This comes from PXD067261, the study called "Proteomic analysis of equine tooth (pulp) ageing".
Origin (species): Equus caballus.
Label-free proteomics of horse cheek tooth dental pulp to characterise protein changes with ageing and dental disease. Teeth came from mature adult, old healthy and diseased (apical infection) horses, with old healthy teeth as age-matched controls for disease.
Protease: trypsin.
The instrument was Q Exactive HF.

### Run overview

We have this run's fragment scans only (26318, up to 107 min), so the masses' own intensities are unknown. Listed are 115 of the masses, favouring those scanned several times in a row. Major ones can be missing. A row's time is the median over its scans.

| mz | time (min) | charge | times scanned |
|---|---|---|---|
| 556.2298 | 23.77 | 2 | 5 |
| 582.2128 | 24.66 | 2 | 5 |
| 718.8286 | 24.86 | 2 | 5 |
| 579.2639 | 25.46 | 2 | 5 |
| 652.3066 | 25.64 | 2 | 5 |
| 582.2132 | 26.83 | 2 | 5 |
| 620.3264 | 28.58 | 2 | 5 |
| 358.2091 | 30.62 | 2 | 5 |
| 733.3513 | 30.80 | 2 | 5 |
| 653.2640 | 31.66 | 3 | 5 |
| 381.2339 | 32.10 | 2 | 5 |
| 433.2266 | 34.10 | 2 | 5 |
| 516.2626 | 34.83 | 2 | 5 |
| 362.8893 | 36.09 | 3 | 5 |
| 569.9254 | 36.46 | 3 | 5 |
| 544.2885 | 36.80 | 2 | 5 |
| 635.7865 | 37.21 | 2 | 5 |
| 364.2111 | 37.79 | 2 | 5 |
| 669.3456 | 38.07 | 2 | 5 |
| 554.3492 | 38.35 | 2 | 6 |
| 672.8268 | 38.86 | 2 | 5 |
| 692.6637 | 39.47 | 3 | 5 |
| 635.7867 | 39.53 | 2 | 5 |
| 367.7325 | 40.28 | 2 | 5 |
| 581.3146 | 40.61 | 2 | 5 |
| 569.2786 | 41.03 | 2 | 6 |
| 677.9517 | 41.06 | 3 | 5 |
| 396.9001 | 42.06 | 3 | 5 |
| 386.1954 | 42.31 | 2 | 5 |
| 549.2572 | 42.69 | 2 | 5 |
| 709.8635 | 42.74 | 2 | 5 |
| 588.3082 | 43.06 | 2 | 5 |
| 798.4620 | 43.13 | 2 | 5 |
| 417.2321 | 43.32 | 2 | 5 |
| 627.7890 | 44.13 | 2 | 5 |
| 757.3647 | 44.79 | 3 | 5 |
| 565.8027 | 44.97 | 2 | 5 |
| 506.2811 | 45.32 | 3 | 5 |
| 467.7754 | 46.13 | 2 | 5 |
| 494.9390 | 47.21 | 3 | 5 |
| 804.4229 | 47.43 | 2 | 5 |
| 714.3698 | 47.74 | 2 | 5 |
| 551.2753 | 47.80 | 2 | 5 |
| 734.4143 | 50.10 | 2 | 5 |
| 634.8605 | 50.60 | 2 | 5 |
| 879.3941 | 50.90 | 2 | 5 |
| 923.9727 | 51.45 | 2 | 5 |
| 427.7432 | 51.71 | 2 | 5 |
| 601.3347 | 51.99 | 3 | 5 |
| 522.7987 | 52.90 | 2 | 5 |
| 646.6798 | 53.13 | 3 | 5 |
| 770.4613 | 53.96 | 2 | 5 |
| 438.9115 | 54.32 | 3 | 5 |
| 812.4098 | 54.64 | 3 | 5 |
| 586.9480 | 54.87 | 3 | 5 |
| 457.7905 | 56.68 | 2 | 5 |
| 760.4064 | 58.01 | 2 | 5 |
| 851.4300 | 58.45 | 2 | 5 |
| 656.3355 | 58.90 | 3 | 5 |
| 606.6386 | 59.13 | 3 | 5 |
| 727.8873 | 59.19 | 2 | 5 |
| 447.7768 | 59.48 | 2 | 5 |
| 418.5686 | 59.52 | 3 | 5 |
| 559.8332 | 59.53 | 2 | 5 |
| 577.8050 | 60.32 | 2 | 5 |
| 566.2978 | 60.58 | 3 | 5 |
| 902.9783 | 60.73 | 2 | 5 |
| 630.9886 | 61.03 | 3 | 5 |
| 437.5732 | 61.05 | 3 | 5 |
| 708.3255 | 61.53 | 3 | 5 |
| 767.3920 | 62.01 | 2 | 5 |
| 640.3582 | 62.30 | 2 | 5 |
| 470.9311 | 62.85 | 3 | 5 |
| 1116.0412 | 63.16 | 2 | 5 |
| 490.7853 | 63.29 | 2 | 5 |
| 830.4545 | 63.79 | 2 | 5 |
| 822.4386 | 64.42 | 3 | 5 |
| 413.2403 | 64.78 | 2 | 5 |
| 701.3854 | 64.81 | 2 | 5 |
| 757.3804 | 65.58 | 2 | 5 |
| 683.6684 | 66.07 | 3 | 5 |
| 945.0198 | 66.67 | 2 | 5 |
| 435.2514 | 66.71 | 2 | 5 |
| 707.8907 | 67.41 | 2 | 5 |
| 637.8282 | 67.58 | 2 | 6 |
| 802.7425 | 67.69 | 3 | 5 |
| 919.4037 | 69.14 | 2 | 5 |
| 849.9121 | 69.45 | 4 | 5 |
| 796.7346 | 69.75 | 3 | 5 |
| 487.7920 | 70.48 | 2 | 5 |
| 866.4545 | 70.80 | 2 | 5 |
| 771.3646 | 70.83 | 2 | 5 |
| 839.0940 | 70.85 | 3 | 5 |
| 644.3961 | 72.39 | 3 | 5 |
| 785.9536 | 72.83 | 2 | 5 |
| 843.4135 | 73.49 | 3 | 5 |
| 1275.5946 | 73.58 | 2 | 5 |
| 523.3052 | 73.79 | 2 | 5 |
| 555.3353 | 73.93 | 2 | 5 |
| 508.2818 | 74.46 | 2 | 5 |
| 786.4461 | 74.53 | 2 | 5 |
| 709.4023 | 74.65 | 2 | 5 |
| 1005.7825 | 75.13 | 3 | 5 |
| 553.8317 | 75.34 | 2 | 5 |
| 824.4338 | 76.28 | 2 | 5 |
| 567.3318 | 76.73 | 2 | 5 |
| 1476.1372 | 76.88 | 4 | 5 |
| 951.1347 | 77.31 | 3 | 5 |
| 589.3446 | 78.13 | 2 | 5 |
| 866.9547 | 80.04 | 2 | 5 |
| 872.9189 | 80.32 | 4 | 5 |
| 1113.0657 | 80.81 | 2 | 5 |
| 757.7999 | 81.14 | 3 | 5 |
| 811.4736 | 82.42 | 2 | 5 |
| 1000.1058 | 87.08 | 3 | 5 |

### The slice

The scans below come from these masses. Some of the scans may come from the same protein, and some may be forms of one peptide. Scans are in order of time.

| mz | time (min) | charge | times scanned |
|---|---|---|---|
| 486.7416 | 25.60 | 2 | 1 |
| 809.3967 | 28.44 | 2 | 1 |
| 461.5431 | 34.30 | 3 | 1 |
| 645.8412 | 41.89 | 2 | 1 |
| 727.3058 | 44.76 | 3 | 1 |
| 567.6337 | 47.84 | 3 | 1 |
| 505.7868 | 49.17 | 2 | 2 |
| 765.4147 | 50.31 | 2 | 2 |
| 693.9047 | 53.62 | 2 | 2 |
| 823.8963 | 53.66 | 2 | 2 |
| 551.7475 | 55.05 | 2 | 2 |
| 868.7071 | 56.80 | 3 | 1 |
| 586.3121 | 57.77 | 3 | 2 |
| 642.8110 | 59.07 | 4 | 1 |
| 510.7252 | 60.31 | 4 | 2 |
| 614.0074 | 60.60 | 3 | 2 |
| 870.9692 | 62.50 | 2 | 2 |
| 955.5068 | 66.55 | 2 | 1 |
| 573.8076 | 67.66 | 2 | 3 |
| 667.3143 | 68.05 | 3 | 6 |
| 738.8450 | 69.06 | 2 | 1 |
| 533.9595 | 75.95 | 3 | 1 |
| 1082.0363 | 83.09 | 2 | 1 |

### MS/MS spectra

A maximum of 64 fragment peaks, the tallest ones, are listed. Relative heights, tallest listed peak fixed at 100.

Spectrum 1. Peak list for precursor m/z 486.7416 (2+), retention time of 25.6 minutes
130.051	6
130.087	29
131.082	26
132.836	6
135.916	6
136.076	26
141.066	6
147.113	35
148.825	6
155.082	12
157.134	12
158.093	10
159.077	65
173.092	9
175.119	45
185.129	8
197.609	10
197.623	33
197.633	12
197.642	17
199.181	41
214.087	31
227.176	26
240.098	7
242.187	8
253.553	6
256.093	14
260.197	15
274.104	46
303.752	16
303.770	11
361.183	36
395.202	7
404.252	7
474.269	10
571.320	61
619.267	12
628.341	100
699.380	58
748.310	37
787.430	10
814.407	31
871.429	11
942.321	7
Matches:
#1 TGDAGPLGER, 0.99
Explained peaks:
628.341 y6
159.077 b2
571.320 y5
699.380 y7
274.104 b3
175.119 y1
361.183 y3
814.407 y8
131.082 a2
256.093 b3-H2O
155.082 int(GP)
871.429 y9
158.093 y1-NH3
474.269 y4
141.066 b2-H2O

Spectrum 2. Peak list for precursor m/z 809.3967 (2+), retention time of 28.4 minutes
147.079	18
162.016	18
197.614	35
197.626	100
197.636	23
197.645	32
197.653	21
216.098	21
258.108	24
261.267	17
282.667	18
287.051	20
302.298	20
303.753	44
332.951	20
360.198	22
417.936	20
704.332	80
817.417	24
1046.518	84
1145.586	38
Matches:
#1 TNQEVTQISQEGQR, 0.90
Explained peaks:
1046.518 y9
704.332 y6
1145.586 y10
817.417 y7
360.198 y3
216.098 b2

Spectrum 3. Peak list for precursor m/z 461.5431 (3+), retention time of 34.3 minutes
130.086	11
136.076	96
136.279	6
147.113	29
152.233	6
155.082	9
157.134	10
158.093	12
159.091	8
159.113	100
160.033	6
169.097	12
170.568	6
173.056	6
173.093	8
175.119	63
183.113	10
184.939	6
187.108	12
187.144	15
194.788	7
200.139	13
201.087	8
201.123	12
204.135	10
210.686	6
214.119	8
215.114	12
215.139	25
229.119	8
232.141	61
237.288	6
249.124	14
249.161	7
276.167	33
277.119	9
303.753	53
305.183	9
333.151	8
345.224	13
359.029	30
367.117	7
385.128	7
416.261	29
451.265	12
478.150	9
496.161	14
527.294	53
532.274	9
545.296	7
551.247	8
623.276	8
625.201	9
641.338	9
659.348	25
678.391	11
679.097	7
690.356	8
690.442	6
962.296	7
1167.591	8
Matches:
#1 VNEEEVGGEALGR with an aluminium ion in place of three protons (+23.958 Da) (unlocalised), 0.90
Explained peaks:
175.119 y1
232.141 y2
527.294 y5-H2O
416.261 y4
659.348 y7
496.161 b4
345.224 y3
158.093 y1-NH3
215.114 y2-NH3
625.201 b5
641.338 y7-H2O
478.150 b4-H2O
214.119 b2
367.117 b3

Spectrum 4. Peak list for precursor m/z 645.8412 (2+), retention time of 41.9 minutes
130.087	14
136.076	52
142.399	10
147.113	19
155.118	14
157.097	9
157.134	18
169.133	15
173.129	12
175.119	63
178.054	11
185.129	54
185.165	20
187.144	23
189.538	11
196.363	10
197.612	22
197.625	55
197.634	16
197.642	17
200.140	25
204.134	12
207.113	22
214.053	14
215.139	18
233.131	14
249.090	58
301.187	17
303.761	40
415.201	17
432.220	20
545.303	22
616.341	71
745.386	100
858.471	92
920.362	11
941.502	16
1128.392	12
Matches:
#1 LATM[+15.9949]LEALQER, 0.99
Explained peaks:
745.386 y6
858.471 y7
616.341 y5
175.119 y1
249.090 int(TM[+15.9949])
185.129 b2
545.303 y4
432.220 y3
157.134 a2
415.201 b4-H2O
941.502 y8-CH4SO

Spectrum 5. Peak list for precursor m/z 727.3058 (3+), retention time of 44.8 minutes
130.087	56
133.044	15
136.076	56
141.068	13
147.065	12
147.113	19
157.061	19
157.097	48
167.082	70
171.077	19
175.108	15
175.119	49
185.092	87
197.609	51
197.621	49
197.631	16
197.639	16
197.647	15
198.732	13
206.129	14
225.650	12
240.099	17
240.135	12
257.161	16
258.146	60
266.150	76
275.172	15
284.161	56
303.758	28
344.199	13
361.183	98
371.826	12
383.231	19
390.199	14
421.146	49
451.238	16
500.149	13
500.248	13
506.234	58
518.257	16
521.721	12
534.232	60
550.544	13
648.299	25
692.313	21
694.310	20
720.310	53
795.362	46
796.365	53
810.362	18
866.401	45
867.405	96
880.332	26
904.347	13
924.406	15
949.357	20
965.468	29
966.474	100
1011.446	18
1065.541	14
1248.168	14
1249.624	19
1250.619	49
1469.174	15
Matches:
#1 [-17.0265]-QDGHLWC[+57.0215]STTSNYEQDQK, 0.99
Explained peaks:
258.146 y2-NH3
534.232 b5
506.234 a5
136.076 Y immonium
130.087 y1-NH3
720.310 b6
421.146 b4
880.332 b7
692.313 a6
949.357 b8-H2O
147.113 y1
1011.446 y8
810.362 y6
518.257 y4
257.161 y2-H2O
924.406 y7
275.172 y2
133.044 C(cam) immonium
390.199 y3
500.248 y4-H2O
Looks chimeric with: TTPSVVAFTADGER (2+), giving y1 175.119, y3 361.183, y6 648.299, y7 795.362, y8 866.401, y9 965.468

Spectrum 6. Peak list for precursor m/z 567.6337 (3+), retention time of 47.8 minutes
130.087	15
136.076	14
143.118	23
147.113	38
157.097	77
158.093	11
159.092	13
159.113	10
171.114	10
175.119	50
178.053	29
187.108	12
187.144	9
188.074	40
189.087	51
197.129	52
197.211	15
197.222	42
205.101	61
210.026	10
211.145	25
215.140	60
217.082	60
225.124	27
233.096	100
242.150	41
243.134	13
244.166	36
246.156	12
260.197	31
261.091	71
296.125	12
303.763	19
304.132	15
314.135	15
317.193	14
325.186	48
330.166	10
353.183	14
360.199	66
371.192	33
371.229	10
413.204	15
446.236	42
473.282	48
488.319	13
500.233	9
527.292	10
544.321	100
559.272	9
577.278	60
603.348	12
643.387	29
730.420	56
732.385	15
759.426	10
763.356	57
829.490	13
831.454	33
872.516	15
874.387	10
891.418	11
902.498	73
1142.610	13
Matches: no confident match

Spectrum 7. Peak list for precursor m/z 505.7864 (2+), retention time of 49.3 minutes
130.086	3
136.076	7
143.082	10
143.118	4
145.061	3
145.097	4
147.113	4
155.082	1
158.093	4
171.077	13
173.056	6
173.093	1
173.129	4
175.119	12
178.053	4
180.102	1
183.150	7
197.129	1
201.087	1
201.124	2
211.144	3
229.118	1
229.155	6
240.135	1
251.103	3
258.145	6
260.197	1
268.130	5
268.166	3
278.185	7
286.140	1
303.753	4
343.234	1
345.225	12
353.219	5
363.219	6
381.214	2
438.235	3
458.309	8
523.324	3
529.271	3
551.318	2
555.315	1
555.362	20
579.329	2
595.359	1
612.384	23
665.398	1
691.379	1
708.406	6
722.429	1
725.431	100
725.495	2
Matches:
#1 DGIP[+15.9949]GPLGLR, 0.90
Explained peaks:
725.431 y7
612.384 y6
555.362 y5
171.077 int(P[+15.9949]G)
345.225 y3
175.119 y1
143.082 int(P[+15.9949]G-CO)
458.309 y4
183.150 int(PL-CO)
278.185 y5++
363.219 y7++
708.406 y7-NH3
173.056 b2
258.145 a3
268.130 b3-H2O
158.093 y1-NH3
438.235 int(P[+15.9949]GPLG)
145.061 a2
211.144 int(PL)
268.166 int(GPL)
381.214 int(IP[+15.9949]GP)
551.318 int(P[+15.9949]GPLGL)
286.140 b3
155.082 int(GP)
595.359 y6-NH3

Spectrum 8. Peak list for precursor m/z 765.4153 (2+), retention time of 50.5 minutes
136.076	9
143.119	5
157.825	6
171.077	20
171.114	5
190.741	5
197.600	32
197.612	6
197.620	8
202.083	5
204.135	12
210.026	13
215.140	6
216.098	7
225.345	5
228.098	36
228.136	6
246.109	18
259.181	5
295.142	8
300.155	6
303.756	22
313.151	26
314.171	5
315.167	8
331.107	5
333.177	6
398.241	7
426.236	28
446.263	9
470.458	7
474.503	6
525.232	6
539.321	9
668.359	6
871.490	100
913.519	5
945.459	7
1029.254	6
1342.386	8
Matches:
#1 STGLNSVPSQILEGK, 0.90
Explained peaks:
871.490 y8
228.098 b3-H2O
426.236 int(PSQI)
313.151 int(PSQ)
171.077 b2-H2O
246.109 b3
204.135 y2
539.321 int(PSQIL)
446.263 y4
295.142 int(PSQ-H2O)
315.167 y3-H2O
216.098 int(SQ)
668.359 int(PSQILE)
228.136 int(LN)
333.177 y3
300.155 int(LEG)
143.119 int(GL-CO)
202.083 int(NS)
171.114 int(GL)

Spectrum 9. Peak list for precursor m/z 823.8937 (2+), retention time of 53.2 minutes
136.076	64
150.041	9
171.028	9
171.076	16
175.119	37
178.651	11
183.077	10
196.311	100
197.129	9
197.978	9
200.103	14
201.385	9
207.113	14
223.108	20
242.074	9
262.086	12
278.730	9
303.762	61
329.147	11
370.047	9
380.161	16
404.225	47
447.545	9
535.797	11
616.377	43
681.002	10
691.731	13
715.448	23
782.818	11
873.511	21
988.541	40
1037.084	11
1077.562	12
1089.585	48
Matches:
#1 YSFC[+57.0215]TDSAVLVQTR, 0.90
Explained peaks:
136.076 Y immonium
1089.585 y10
404.225 y3
616.377 y5
988.541 y9
175.119 y1
715.448 y6
873.511 y8
223.108 a2
380.161 b3-H2O
262.086 int(C[+57.0215]T)

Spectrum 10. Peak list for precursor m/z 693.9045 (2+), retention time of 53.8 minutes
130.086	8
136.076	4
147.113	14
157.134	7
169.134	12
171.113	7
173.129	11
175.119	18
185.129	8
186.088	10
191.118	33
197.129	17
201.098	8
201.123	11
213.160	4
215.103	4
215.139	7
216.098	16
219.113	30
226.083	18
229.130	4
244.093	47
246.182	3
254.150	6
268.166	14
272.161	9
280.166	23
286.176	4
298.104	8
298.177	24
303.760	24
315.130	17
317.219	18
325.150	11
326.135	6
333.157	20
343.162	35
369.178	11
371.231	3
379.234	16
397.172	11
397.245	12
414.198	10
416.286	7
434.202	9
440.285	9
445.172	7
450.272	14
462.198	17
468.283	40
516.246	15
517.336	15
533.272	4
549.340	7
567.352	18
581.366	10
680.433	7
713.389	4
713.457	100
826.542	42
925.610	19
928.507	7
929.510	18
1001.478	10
Matches:
#1 FANEVIPVTVAVK, 0.99
Explained peaks:
713.457 y7
826.542 y8
468.283 int(PVTVA)
343.162 int(NEV)
191.118 a2
219.113 b2
298.177 int(PVT)
280.166 int(PVT-H2O)
333.157 b3
925.610 y9
567.352 int(PVTVAV)
317.219 y3
462.198 b4
315.130 int(ANE)
517.336 y5
147.113 y1
397.245 int(PVTV)
325.150 int(NEV-H2O)
414.198 int(ANEV)
272.161 int(TVA)
434.202 a4
130.086 y1-NH3
416.286 y4
445.172 b4-NH3
254.150 int(TVA-H2O)
371.231 int(VTVA)
246.182 y2

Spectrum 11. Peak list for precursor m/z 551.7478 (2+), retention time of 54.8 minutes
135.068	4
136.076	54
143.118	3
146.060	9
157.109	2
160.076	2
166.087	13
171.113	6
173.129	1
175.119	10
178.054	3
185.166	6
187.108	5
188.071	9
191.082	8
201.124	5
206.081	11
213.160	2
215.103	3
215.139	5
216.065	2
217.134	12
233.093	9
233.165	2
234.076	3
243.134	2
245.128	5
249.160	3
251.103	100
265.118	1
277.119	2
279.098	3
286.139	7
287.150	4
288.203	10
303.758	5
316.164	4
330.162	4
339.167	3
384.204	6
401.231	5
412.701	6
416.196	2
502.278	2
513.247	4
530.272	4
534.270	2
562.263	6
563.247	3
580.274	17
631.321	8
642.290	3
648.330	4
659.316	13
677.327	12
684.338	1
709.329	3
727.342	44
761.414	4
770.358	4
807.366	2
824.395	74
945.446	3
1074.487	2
Matches:
#1 DYPFREEF, 0.95
Explained peaks:
251.103 a2
824.395 y6
136.076 Y immonium
727.342 y5
580.274 y4
166.087 y1
659.316 int(PFREE)
217.134 int(PF-CO)
412.701 y6++
562.263 y4-H2O
401.231 int(PFR)
245.128 int(PF)
530.272 int(PFRE)
709.329 y5-H2O
563.247 y4-NH3
279.098 b2
277.119 y2-H2O
807.366 y6-NH3

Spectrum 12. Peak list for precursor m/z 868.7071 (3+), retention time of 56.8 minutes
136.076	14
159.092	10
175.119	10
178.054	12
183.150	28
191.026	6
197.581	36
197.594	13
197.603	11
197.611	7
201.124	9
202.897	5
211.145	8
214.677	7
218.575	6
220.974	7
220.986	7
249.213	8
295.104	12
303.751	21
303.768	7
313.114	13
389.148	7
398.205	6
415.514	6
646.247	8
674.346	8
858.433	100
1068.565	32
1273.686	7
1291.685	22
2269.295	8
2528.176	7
Matches:
#1 AADC[+57.0215]EVEEWDSDEPIPSQELER, 0.60
#2 none of these, 0.40
Explained peaks:
858.433 y7
1068.565 y9
175.119 y1
159.092 W immonium
674.346 y5
646.247 b6
389.148 int(C[+57.0215]EV)

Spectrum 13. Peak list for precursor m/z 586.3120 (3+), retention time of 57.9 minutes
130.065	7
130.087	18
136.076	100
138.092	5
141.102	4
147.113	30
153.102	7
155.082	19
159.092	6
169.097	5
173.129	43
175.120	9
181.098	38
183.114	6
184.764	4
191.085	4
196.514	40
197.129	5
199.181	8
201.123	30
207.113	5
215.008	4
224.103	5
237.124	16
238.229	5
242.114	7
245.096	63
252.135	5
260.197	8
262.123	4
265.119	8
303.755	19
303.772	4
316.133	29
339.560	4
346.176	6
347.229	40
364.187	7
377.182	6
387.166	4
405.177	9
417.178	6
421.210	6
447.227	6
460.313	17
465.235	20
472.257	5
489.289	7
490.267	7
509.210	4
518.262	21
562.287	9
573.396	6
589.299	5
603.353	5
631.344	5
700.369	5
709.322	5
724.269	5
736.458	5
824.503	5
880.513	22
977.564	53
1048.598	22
Matches:
#1 VTYTPM[+15.9949]APGSYLISIK, 0.99
Explained peaks:
136.076 Y immonium
245.096 int(PM[+15.9949])
977.564 y9
173.129 a2
347.229 y3
201.123 b2
147.113 y1
316.133 int(PM[+15.9949]A)
1048.598 y10
880.513 y8
518.262 int(PGSYL)
465.235 b4
155.082 int(PG)
130.087 y1-NH3
460.313 y4
237.124 int(TY-CO)
405.177 int(PGSY)
562.287 b5
260.197 y2
265.119 int(TY)
242.114 int(PGS)
364.187 b3
489.289 y9++
183.114 b2-H2O
573.396 y5
447.227 b4-H2O
421.210 int(GSYL)
346.176 b3-H2O
417.178 int(TPM[+15.9949]A)
736.458 y6
631.344 int(PGSYLI)
169.097 int(AP)
709.322 b6
224.103 int(PGS-H2O)
509.210 int(YTPM[+15.9949])
141.102 int(AP-CO)

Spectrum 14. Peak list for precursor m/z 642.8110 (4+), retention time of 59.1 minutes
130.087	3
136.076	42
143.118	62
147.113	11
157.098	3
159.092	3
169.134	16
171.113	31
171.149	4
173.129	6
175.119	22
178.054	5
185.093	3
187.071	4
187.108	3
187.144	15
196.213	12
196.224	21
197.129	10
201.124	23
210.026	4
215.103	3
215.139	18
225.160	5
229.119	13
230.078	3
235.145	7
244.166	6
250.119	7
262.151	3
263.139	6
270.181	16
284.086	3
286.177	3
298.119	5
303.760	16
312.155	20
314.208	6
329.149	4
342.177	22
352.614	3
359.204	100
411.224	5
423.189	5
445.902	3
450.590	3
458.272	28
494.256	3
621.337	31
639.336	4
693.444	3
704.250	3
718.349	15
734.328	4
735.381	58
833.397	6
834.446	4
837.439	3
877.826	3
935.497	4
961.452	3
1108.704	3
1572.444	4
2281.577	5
Matches:
#1 GLVEPVDVVDNADGTQTVNYVPSR plus an aluminium ion in place of three protons (+23.958 Da), site not determined, 0.90
Explained peaks:
359.204 y3
143.118 a2
735.381 y6
136.076 Y immonium
621.337 y5
171.113 b2
458.272 y4
201.124 int(TV)
175.119 y1
342.177 y3-NH3
312.155 int(PVD)
270.181 b3
169.134 int(PV-CO)
718.349 y6-NH3
197.129 int(PV)
235.145 int(YV-CO)
173.129 int(TV-CO)
263.139 int(YV)
833.397 b8
411.224 int(PVDV)
734.328 b7
834.446 y7
187.071 int(AD)
935.497 y8
187.108 int(VD-CO)
157.098 int(PS-CO)
215.103 int(VD)
185.093 int(PS)
262.151 y2
230.078 int(DN)

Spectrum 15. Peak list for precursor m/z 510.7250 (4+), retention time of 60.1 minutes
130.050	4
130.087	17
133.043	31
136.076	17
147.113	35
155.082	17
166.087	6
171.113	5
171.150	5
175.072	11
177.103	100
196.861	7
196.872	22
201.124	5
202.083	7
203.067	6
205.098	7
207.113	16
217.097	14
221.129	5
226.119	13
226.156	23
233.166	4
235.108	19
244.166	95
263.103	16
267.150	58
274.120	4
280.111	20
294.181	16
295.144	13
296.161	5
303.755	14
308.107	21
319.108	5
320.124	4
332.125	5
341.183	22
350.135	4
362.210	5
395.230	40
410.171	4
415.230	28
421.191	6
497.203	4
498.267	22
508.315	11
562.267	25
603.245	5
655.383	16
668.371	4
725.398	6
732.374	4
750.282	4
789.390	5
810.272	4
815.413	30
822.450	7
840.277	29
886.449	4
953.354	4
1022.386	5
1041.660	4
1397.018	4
Matches:
#1 FFDSFGDLSNPGAVM[+15.9949]GNPK with an aluminium ion in place of three protons (+23.958 Da) (unlocalised), 0.90
Explained peaks:
244.166 y2
267.150 a2
147.113 y1
840.277 b7
415.230 y4
562.267 y5
226.156 y2-H2O
341.183 y3-NH3
498.267 y5-CH4SO
130.087 y1-NH3
295.144 b2
226.119 int(PGA)
822.450 y9-CH4SO
725.398 y8-CH4SO
789.390 y8
332.125 int(FDS-H2O)
319.108 int(M[+15.9949]GN)
1022.386 b9-H2O
886.449 y9
668.371 y7-CH4SO
350.135 int(FDS)
953.354 b8
732.374 y7
410.171 b3
497.203 b4

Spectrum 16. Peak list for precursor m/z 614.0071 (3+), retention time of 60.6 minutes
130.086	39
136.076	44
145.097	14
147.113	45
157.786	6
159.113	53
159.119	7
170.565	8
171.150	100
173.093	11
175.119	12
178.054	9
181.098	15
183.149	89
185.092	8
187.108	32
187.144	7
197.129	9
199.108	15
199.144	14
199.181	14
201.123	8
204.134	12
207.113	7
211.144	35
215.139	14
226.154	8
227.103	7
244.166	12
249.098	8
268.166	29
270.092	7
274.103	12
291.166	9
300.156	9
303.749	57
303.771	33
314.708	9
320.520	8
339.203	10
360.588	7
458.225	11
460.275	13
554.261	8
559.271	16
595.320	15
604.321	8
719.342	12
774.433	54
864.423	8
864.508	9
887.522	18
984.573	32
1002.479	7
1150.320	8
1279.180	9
Matches:
#1 TASADLPTVPLGSAVEAIK, 0.90
Explained peaks:
774.433 y8
147.113 y1
130.086 y1-NH3
984.573 y10
268.166 int(PLG)
887.522 y9
559.271 b6
145.097 a2
460.275 y4
274.103 int(SAD)
173.093 b2
300.156 int(ADL)

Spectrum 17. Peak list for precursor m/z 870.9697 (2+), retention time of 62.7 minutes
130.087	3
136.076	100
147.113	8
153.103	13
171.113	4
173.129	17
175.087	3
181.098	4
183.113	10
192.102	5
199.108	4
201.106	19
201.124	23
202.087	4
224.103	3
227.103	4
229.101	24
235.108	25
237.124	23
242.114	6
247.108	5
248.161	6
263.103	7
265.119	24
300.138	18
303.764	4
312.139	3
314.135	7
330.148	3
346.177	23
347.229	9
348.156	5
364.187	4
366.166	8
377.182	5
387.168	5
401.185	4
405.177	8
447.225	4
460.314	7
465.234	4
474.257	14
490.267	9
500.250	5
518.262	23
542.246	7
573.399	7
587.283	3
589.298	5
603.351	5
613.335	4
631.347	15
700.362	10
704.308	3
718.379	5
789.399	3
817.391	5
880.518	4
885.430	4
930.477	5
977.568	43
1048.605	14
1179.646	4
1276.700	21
Compared with scan 13, the neutral mass is about 15.99 Da lighter. The peaks in common include that scan's b4, y1, y3, y4, y5, y8, y9 and y10.
Matches:
#1 VTYTPMAPGSYLISIK, 0.99
Explained peaks:
136.076 Y immonium
977.568 y9
265.119 int(TY)
229.101 int(PM)
518.262 int(PGSYL)
201.124 b2
237.124 int(TY-CO)
346.177 b3-H2O
1276.700 y12
201.106 int(PM-CO)
300.138 int(PMA)
173.129 a2
631.347 int(PGSYLI)
1048.605 y10
183.113 b2-H2O
347.229 y3
366.166 int(TYT)
405.177 int(PGSY)
147.113 y1
573.399 y5
460.314 y4
242.114 int(PGS)
348.156 int(TYT-H2O)
247.108 int(TY-H2O)
1179.646 y11
880.518 y8
199.108 int(TP)
364.187 b3
401.185 int(TPMA)
181.098 int(TP-H2O)
465.234 b4
171.113 int(TP-CO)
447.225 b4-H2O
330.148 int(TPM)
312.139 int(TPM-H2O)
130.087 y1-NH3
224.103 int(PGS-H2O)

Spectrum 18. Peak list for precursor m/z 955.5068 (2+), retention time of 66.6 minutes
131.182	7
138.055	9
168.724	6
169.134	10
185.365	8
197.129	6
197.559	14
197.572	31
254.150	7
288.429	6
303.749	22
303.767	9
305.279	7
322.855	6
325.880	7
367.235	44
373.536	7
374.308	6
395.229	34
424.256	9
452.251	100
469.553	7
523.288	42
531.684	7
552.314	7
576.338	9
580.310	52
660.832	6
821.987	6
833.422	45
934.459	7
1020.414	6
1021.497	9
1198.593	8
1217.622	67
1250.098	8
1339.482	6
Matches:
#1 [-17.0265]-QAVLGAGLPVSTPC[+57.0215]TTINK, 0.99
Explained peaks:
452.251 b5
1217.622 y11
580.310 b7
833.422 y7
367.235 a4
523.288 b6
395.229 b4
169.134 int(PV-CO)
424.256 a5
1021.497 y9
576.338 y5
934.459 y8
552.314 a7
254.150 a3
197.129 int(PV)

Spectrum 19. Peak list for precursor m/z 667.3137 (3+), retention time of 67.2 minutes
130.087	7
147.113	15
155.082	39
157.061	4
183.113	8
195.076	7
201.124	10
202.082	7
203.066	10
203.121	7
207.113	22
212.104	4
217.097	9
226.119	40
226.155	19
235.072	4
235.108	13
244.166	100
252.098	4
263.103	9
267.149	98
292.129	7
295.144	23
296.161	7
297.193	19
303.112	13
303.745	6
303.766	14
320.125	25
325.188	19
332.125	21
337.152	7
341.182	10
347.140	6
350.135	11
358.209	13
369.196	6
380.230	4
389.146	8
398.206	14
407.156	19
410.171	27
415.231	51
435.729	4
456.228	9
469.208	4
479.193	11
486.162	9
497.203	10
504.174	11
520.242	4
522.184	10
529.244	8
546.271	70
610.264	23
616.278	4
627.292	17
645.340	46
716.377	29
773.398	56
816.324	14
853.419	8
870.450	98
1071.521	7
Compared with scan 15, the neutral mass is about 39.95 Da lighter. Recurring here: scan 15's b2, b3, b4, y1, y2 and y4.
Matches:
#1 FFDSFGDLSNPGAVMGNPK, 0.99
Explained peaks:
244.166 y2
267.149 a2
870.450 y9
546.271 y5
773.398 y8
415.231 y4
645.340 y6
226.119 int(PGA)
155.082 int(PG)
716.377 y7
410.171 b3
320.125 int(FGD)
295.144 b2
207.113 int(SF-CO)
332.125 int(FDS-H2O)
407.156 int(DSFG)
226.155 y2-H2O
325.188 int(PGAV)
147.113 y1
398.206 y4-NH3
816.324 b7
358.209 y3
303.112 int(MGN)
235.108 int(SF)
350.135 int(FDS)
479.193 b4-H2O
341.182 y3-NH3
497.203 b4
203.066 int(DS)
201.124 int(LS)
263.103 int(FD)
456.228 int(PGAVM)
217.097 int(SF-H2O)
853.419 y9-NH3
183.113 int(LS-H2O)
529.244 y5-NH3
130.087 y1-NH3
1071.521 y11
202.082 int(SN)
292.129 int(SFG)
212.104 int(NP)
435.729 y9++
469.208 a4

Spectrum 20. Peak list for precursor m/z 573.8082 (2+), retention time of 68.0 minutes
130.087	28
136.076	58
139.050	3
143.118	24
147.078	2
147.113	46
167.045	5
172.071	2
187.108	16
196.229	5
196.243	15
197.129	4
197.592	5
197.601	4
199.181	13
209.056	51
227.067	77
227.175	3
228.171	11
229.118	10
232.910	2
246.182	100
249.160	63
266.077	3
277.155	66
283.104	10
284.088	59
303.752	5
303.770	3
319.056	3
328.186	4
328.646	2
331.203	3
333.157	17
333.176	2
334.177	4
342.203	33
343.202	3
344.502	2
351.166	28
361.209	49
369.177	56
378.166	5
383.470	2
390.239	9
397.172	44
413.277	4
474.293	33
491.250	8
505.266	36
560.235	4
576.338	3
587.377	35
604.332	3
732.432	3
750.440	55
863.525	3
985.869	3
Matches:
#1 EN[-17.0265]GIYLIDVK, 0.75
#2 none of these, 0.25
Explained peaks:
246.182 y2
227.067 b2
277.155 int(IY)
249.160 int(IY-CO)
284.088 b3
136.076 Y immonium
369.177 a4
750.440 y6
209.056 b2-H2O
361.209 y3
147.113 y1
397.172 b4
505.266 int(YLID)
587.377 y5
342.203 int(LID)
474.293 y4
130.087 y1-NH3
199.181 int(LI-CO)
228.171 y2-H2O
229.118 int(ID)
390.239 int(IYL)
334.177 int(GIY)
560.235 b5
328.186 int(IDV)
266.077 b3-H2O
227.175 int(LI)
732.432 y6-H2O
863.525 y7
343.202 y3-H2O

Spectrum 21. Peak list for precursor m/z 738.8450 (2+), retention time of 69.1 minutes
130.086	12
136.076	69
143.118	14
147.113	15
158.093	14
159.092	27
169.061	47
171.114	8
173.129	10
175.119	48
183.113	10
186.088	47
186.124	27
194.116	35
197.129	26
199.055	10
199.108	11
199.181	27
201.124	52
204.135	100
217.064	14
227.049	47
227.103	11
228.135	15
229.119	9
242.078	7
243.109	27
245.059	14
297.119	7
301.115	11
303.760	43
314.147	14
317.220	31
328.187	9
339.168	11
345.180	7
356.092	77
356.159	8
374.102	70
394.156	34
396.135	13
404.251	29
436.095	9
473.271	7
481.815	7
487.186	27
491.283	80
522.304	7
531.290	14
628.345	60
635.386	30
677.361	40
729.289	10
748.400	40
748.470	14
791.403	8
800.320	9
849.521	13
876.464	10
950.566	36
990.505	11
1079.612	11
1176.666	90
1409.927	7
Matches:
#1 C[+39.9949]TELNQAWSSLGK, 0.75
#2 none of these, 0.25
Explained peaks:
204.135 y2
491.283 y5
356.092 b3-H2O
374.102 b3
201.124 int(SL)
227.049 b2-H2O
748.400 y7
677.361 y6
317.220 y3
404.251 y4
159.092 W immonium
243.109 int(NQ)
186.124 y2-H2O
487.186 b4
228.135 int(LN)
147.113 y1
143.118 int(LG-CO)
217.064 a2
245.059 b2
314.147 int(NQA)
130.086 y1-NH3
990.505 y9
876.464 y8
173.129 int(SL-CO)
729.289 b6
183.113 int(SL-H2O)
800.320 b7
171.114 int(LG)
345.180 int(SSLG)
473.271 y5-H2O

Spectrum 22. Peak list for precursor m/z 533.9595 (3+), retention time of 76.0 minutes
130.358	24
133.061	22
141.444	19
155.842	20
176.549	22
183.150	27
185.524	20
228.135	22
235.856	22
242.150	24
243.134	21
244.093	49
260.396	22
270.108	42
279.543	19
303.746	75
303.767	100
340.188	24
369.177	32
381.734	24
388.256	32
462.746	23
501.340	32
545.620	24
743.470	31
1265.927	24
Matches:
#1 DQVDTAVQELLQLK, 0.90
Explained peaks:
244.093 b2
501.340 y4
388.256 y3
743.470 y6

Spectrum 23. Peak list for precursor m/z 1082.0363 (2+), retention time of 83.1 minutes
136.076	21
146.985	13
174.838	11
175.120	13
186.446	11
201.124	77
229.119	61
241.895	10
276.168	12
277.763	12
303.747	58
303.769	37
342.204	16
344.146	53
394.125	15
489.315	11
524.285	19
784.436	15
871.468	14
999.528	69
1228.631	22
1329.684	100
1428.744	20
Matches:
#1 DILDDYVTTQGASLFTFTR, 0.99
Explained peaks:
1329.684 y12
201.124 a2
999.528 y9
229.119 b2
344.146 int(LDD)
1228.631 y11
136.076 Y immonium
1428.744 y13
524.285 y4
342.204 b3
784.436 y6
394.125 int(DDY)
871.468 y7
175.120 y1
276.168 y2

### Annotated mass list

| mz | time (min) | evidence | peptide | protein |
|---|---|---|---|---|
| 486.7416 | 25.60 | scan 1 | TGDAGPLGER | COL5A3 |
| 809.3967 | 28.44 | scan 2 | TNQEVTQISQEGQR | HADHA |
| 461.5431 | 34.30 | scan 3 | VNEEEVGGEALGR with an aluminium ion in place of three protons (+23.958 Da) (unlocalised) | HBB (or a close relative) |
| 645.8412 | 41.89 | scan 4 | LATM[+15.9949]LEALQER | CAVIN3 |
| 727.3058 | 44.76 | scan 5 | [-17.0265]-QDGHLWC[+57.0215]STTSNYEQDQK | FN1 |
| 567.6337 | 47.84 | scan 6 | unknown | - |
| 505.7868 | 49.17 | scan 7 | DGIP[+15.9949]GPLGLR | COL5A3 |
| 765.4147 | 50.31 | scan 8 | STGLNSVPSQILEGK | FAM171B |
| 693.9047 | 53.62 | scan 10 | FANEVIPVTVAVK | ACAT1 |
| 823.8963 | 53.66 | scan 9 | YSFC[+57.0215]TDSAVLVQTR | FN1 |
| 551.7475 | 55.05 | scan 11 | DYPFREEF | AKR1B1 |
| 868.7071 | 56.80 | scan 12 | AADC[+57.0215]EVEEWDSDEPIPSQELER (uncertain) | GRHPR, if the peptide is right |
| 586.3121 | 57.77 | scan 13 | VTYTPM[+15.9949]APGSYLISIK | FLNA |
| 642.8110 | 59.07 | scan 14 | GLVEPVDVVDNADGTQTVNYVPSR plus an aluminium ion in place of three protons (+23.958 Da), site not determined | FLNA |
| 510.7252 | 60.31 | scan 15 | FFDSFGDLSNPGAVM[+15.9949]GNPK and an aluminium ion in place of three protons (+23.958 Da), position not fixed by the fragments | HBB (or a close relative) |
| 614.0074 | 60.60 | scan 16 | TASADLPTVPLGSAVEAIK | IMMT |
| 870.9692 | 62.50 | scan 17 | VTYTPMAPGSYLISIK | FLNA |
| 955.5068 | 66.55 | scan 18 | [-17.0265]-QAVLGAGLPVSTPC[+57.0215]TTINK | ACAT1 |
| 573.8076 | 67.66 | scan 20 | EN[-17.0265]GIYLIDVK (uncertain) | FLNA, if the peptide is right |
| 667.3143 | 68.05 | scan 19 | FFDSFGDLSNPGAVMGNPK | HBB (or a close relative) |
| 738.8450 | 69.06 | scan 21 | C[+39.9949]TELNQAWSSLGK (uncertain) | SPTAN1, if the peptide is right |
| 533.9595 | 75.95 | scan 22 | DQVDTAVQELLQLK | EPRS1 |
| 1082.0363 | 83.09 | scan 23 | DILDDYVTTQGASLFTFTR | PLG |

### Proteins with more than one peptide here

- Scans 1 and 7: 2 peptides of Collagen type V alpha 3 chain (COL5A3, A0A9L0S3F4). These scans cover residues 927-936 and 1056-1065 of its 1746 residues.
- Scans 3, 15 and 19: 2 peptides of Hemoglobin subunit beta (HBB, P02062). These scans cover residues 18-30 and 41-59 of its 146 residues.
- Scans 5 and 9: 2 peptides of Fibronectin (FN1, Q28377). These scans cover residues 380-411 of its 2477 residues.
- Scans 10 and 18: 2 peptides of Acetyl-CoA acetyltransferase, mitochondrial (ACAT1, F7CE45). These scans cover residues 106-124 and 231-243 of its 427 residues.
- Scans 13, 14 and 17: 2 peptides of Filamin A (FLNA, F7BH02). These scans cover residues 1492-1515 and 2485-2500 of its 2647 residues. Scan 20 may belong here too.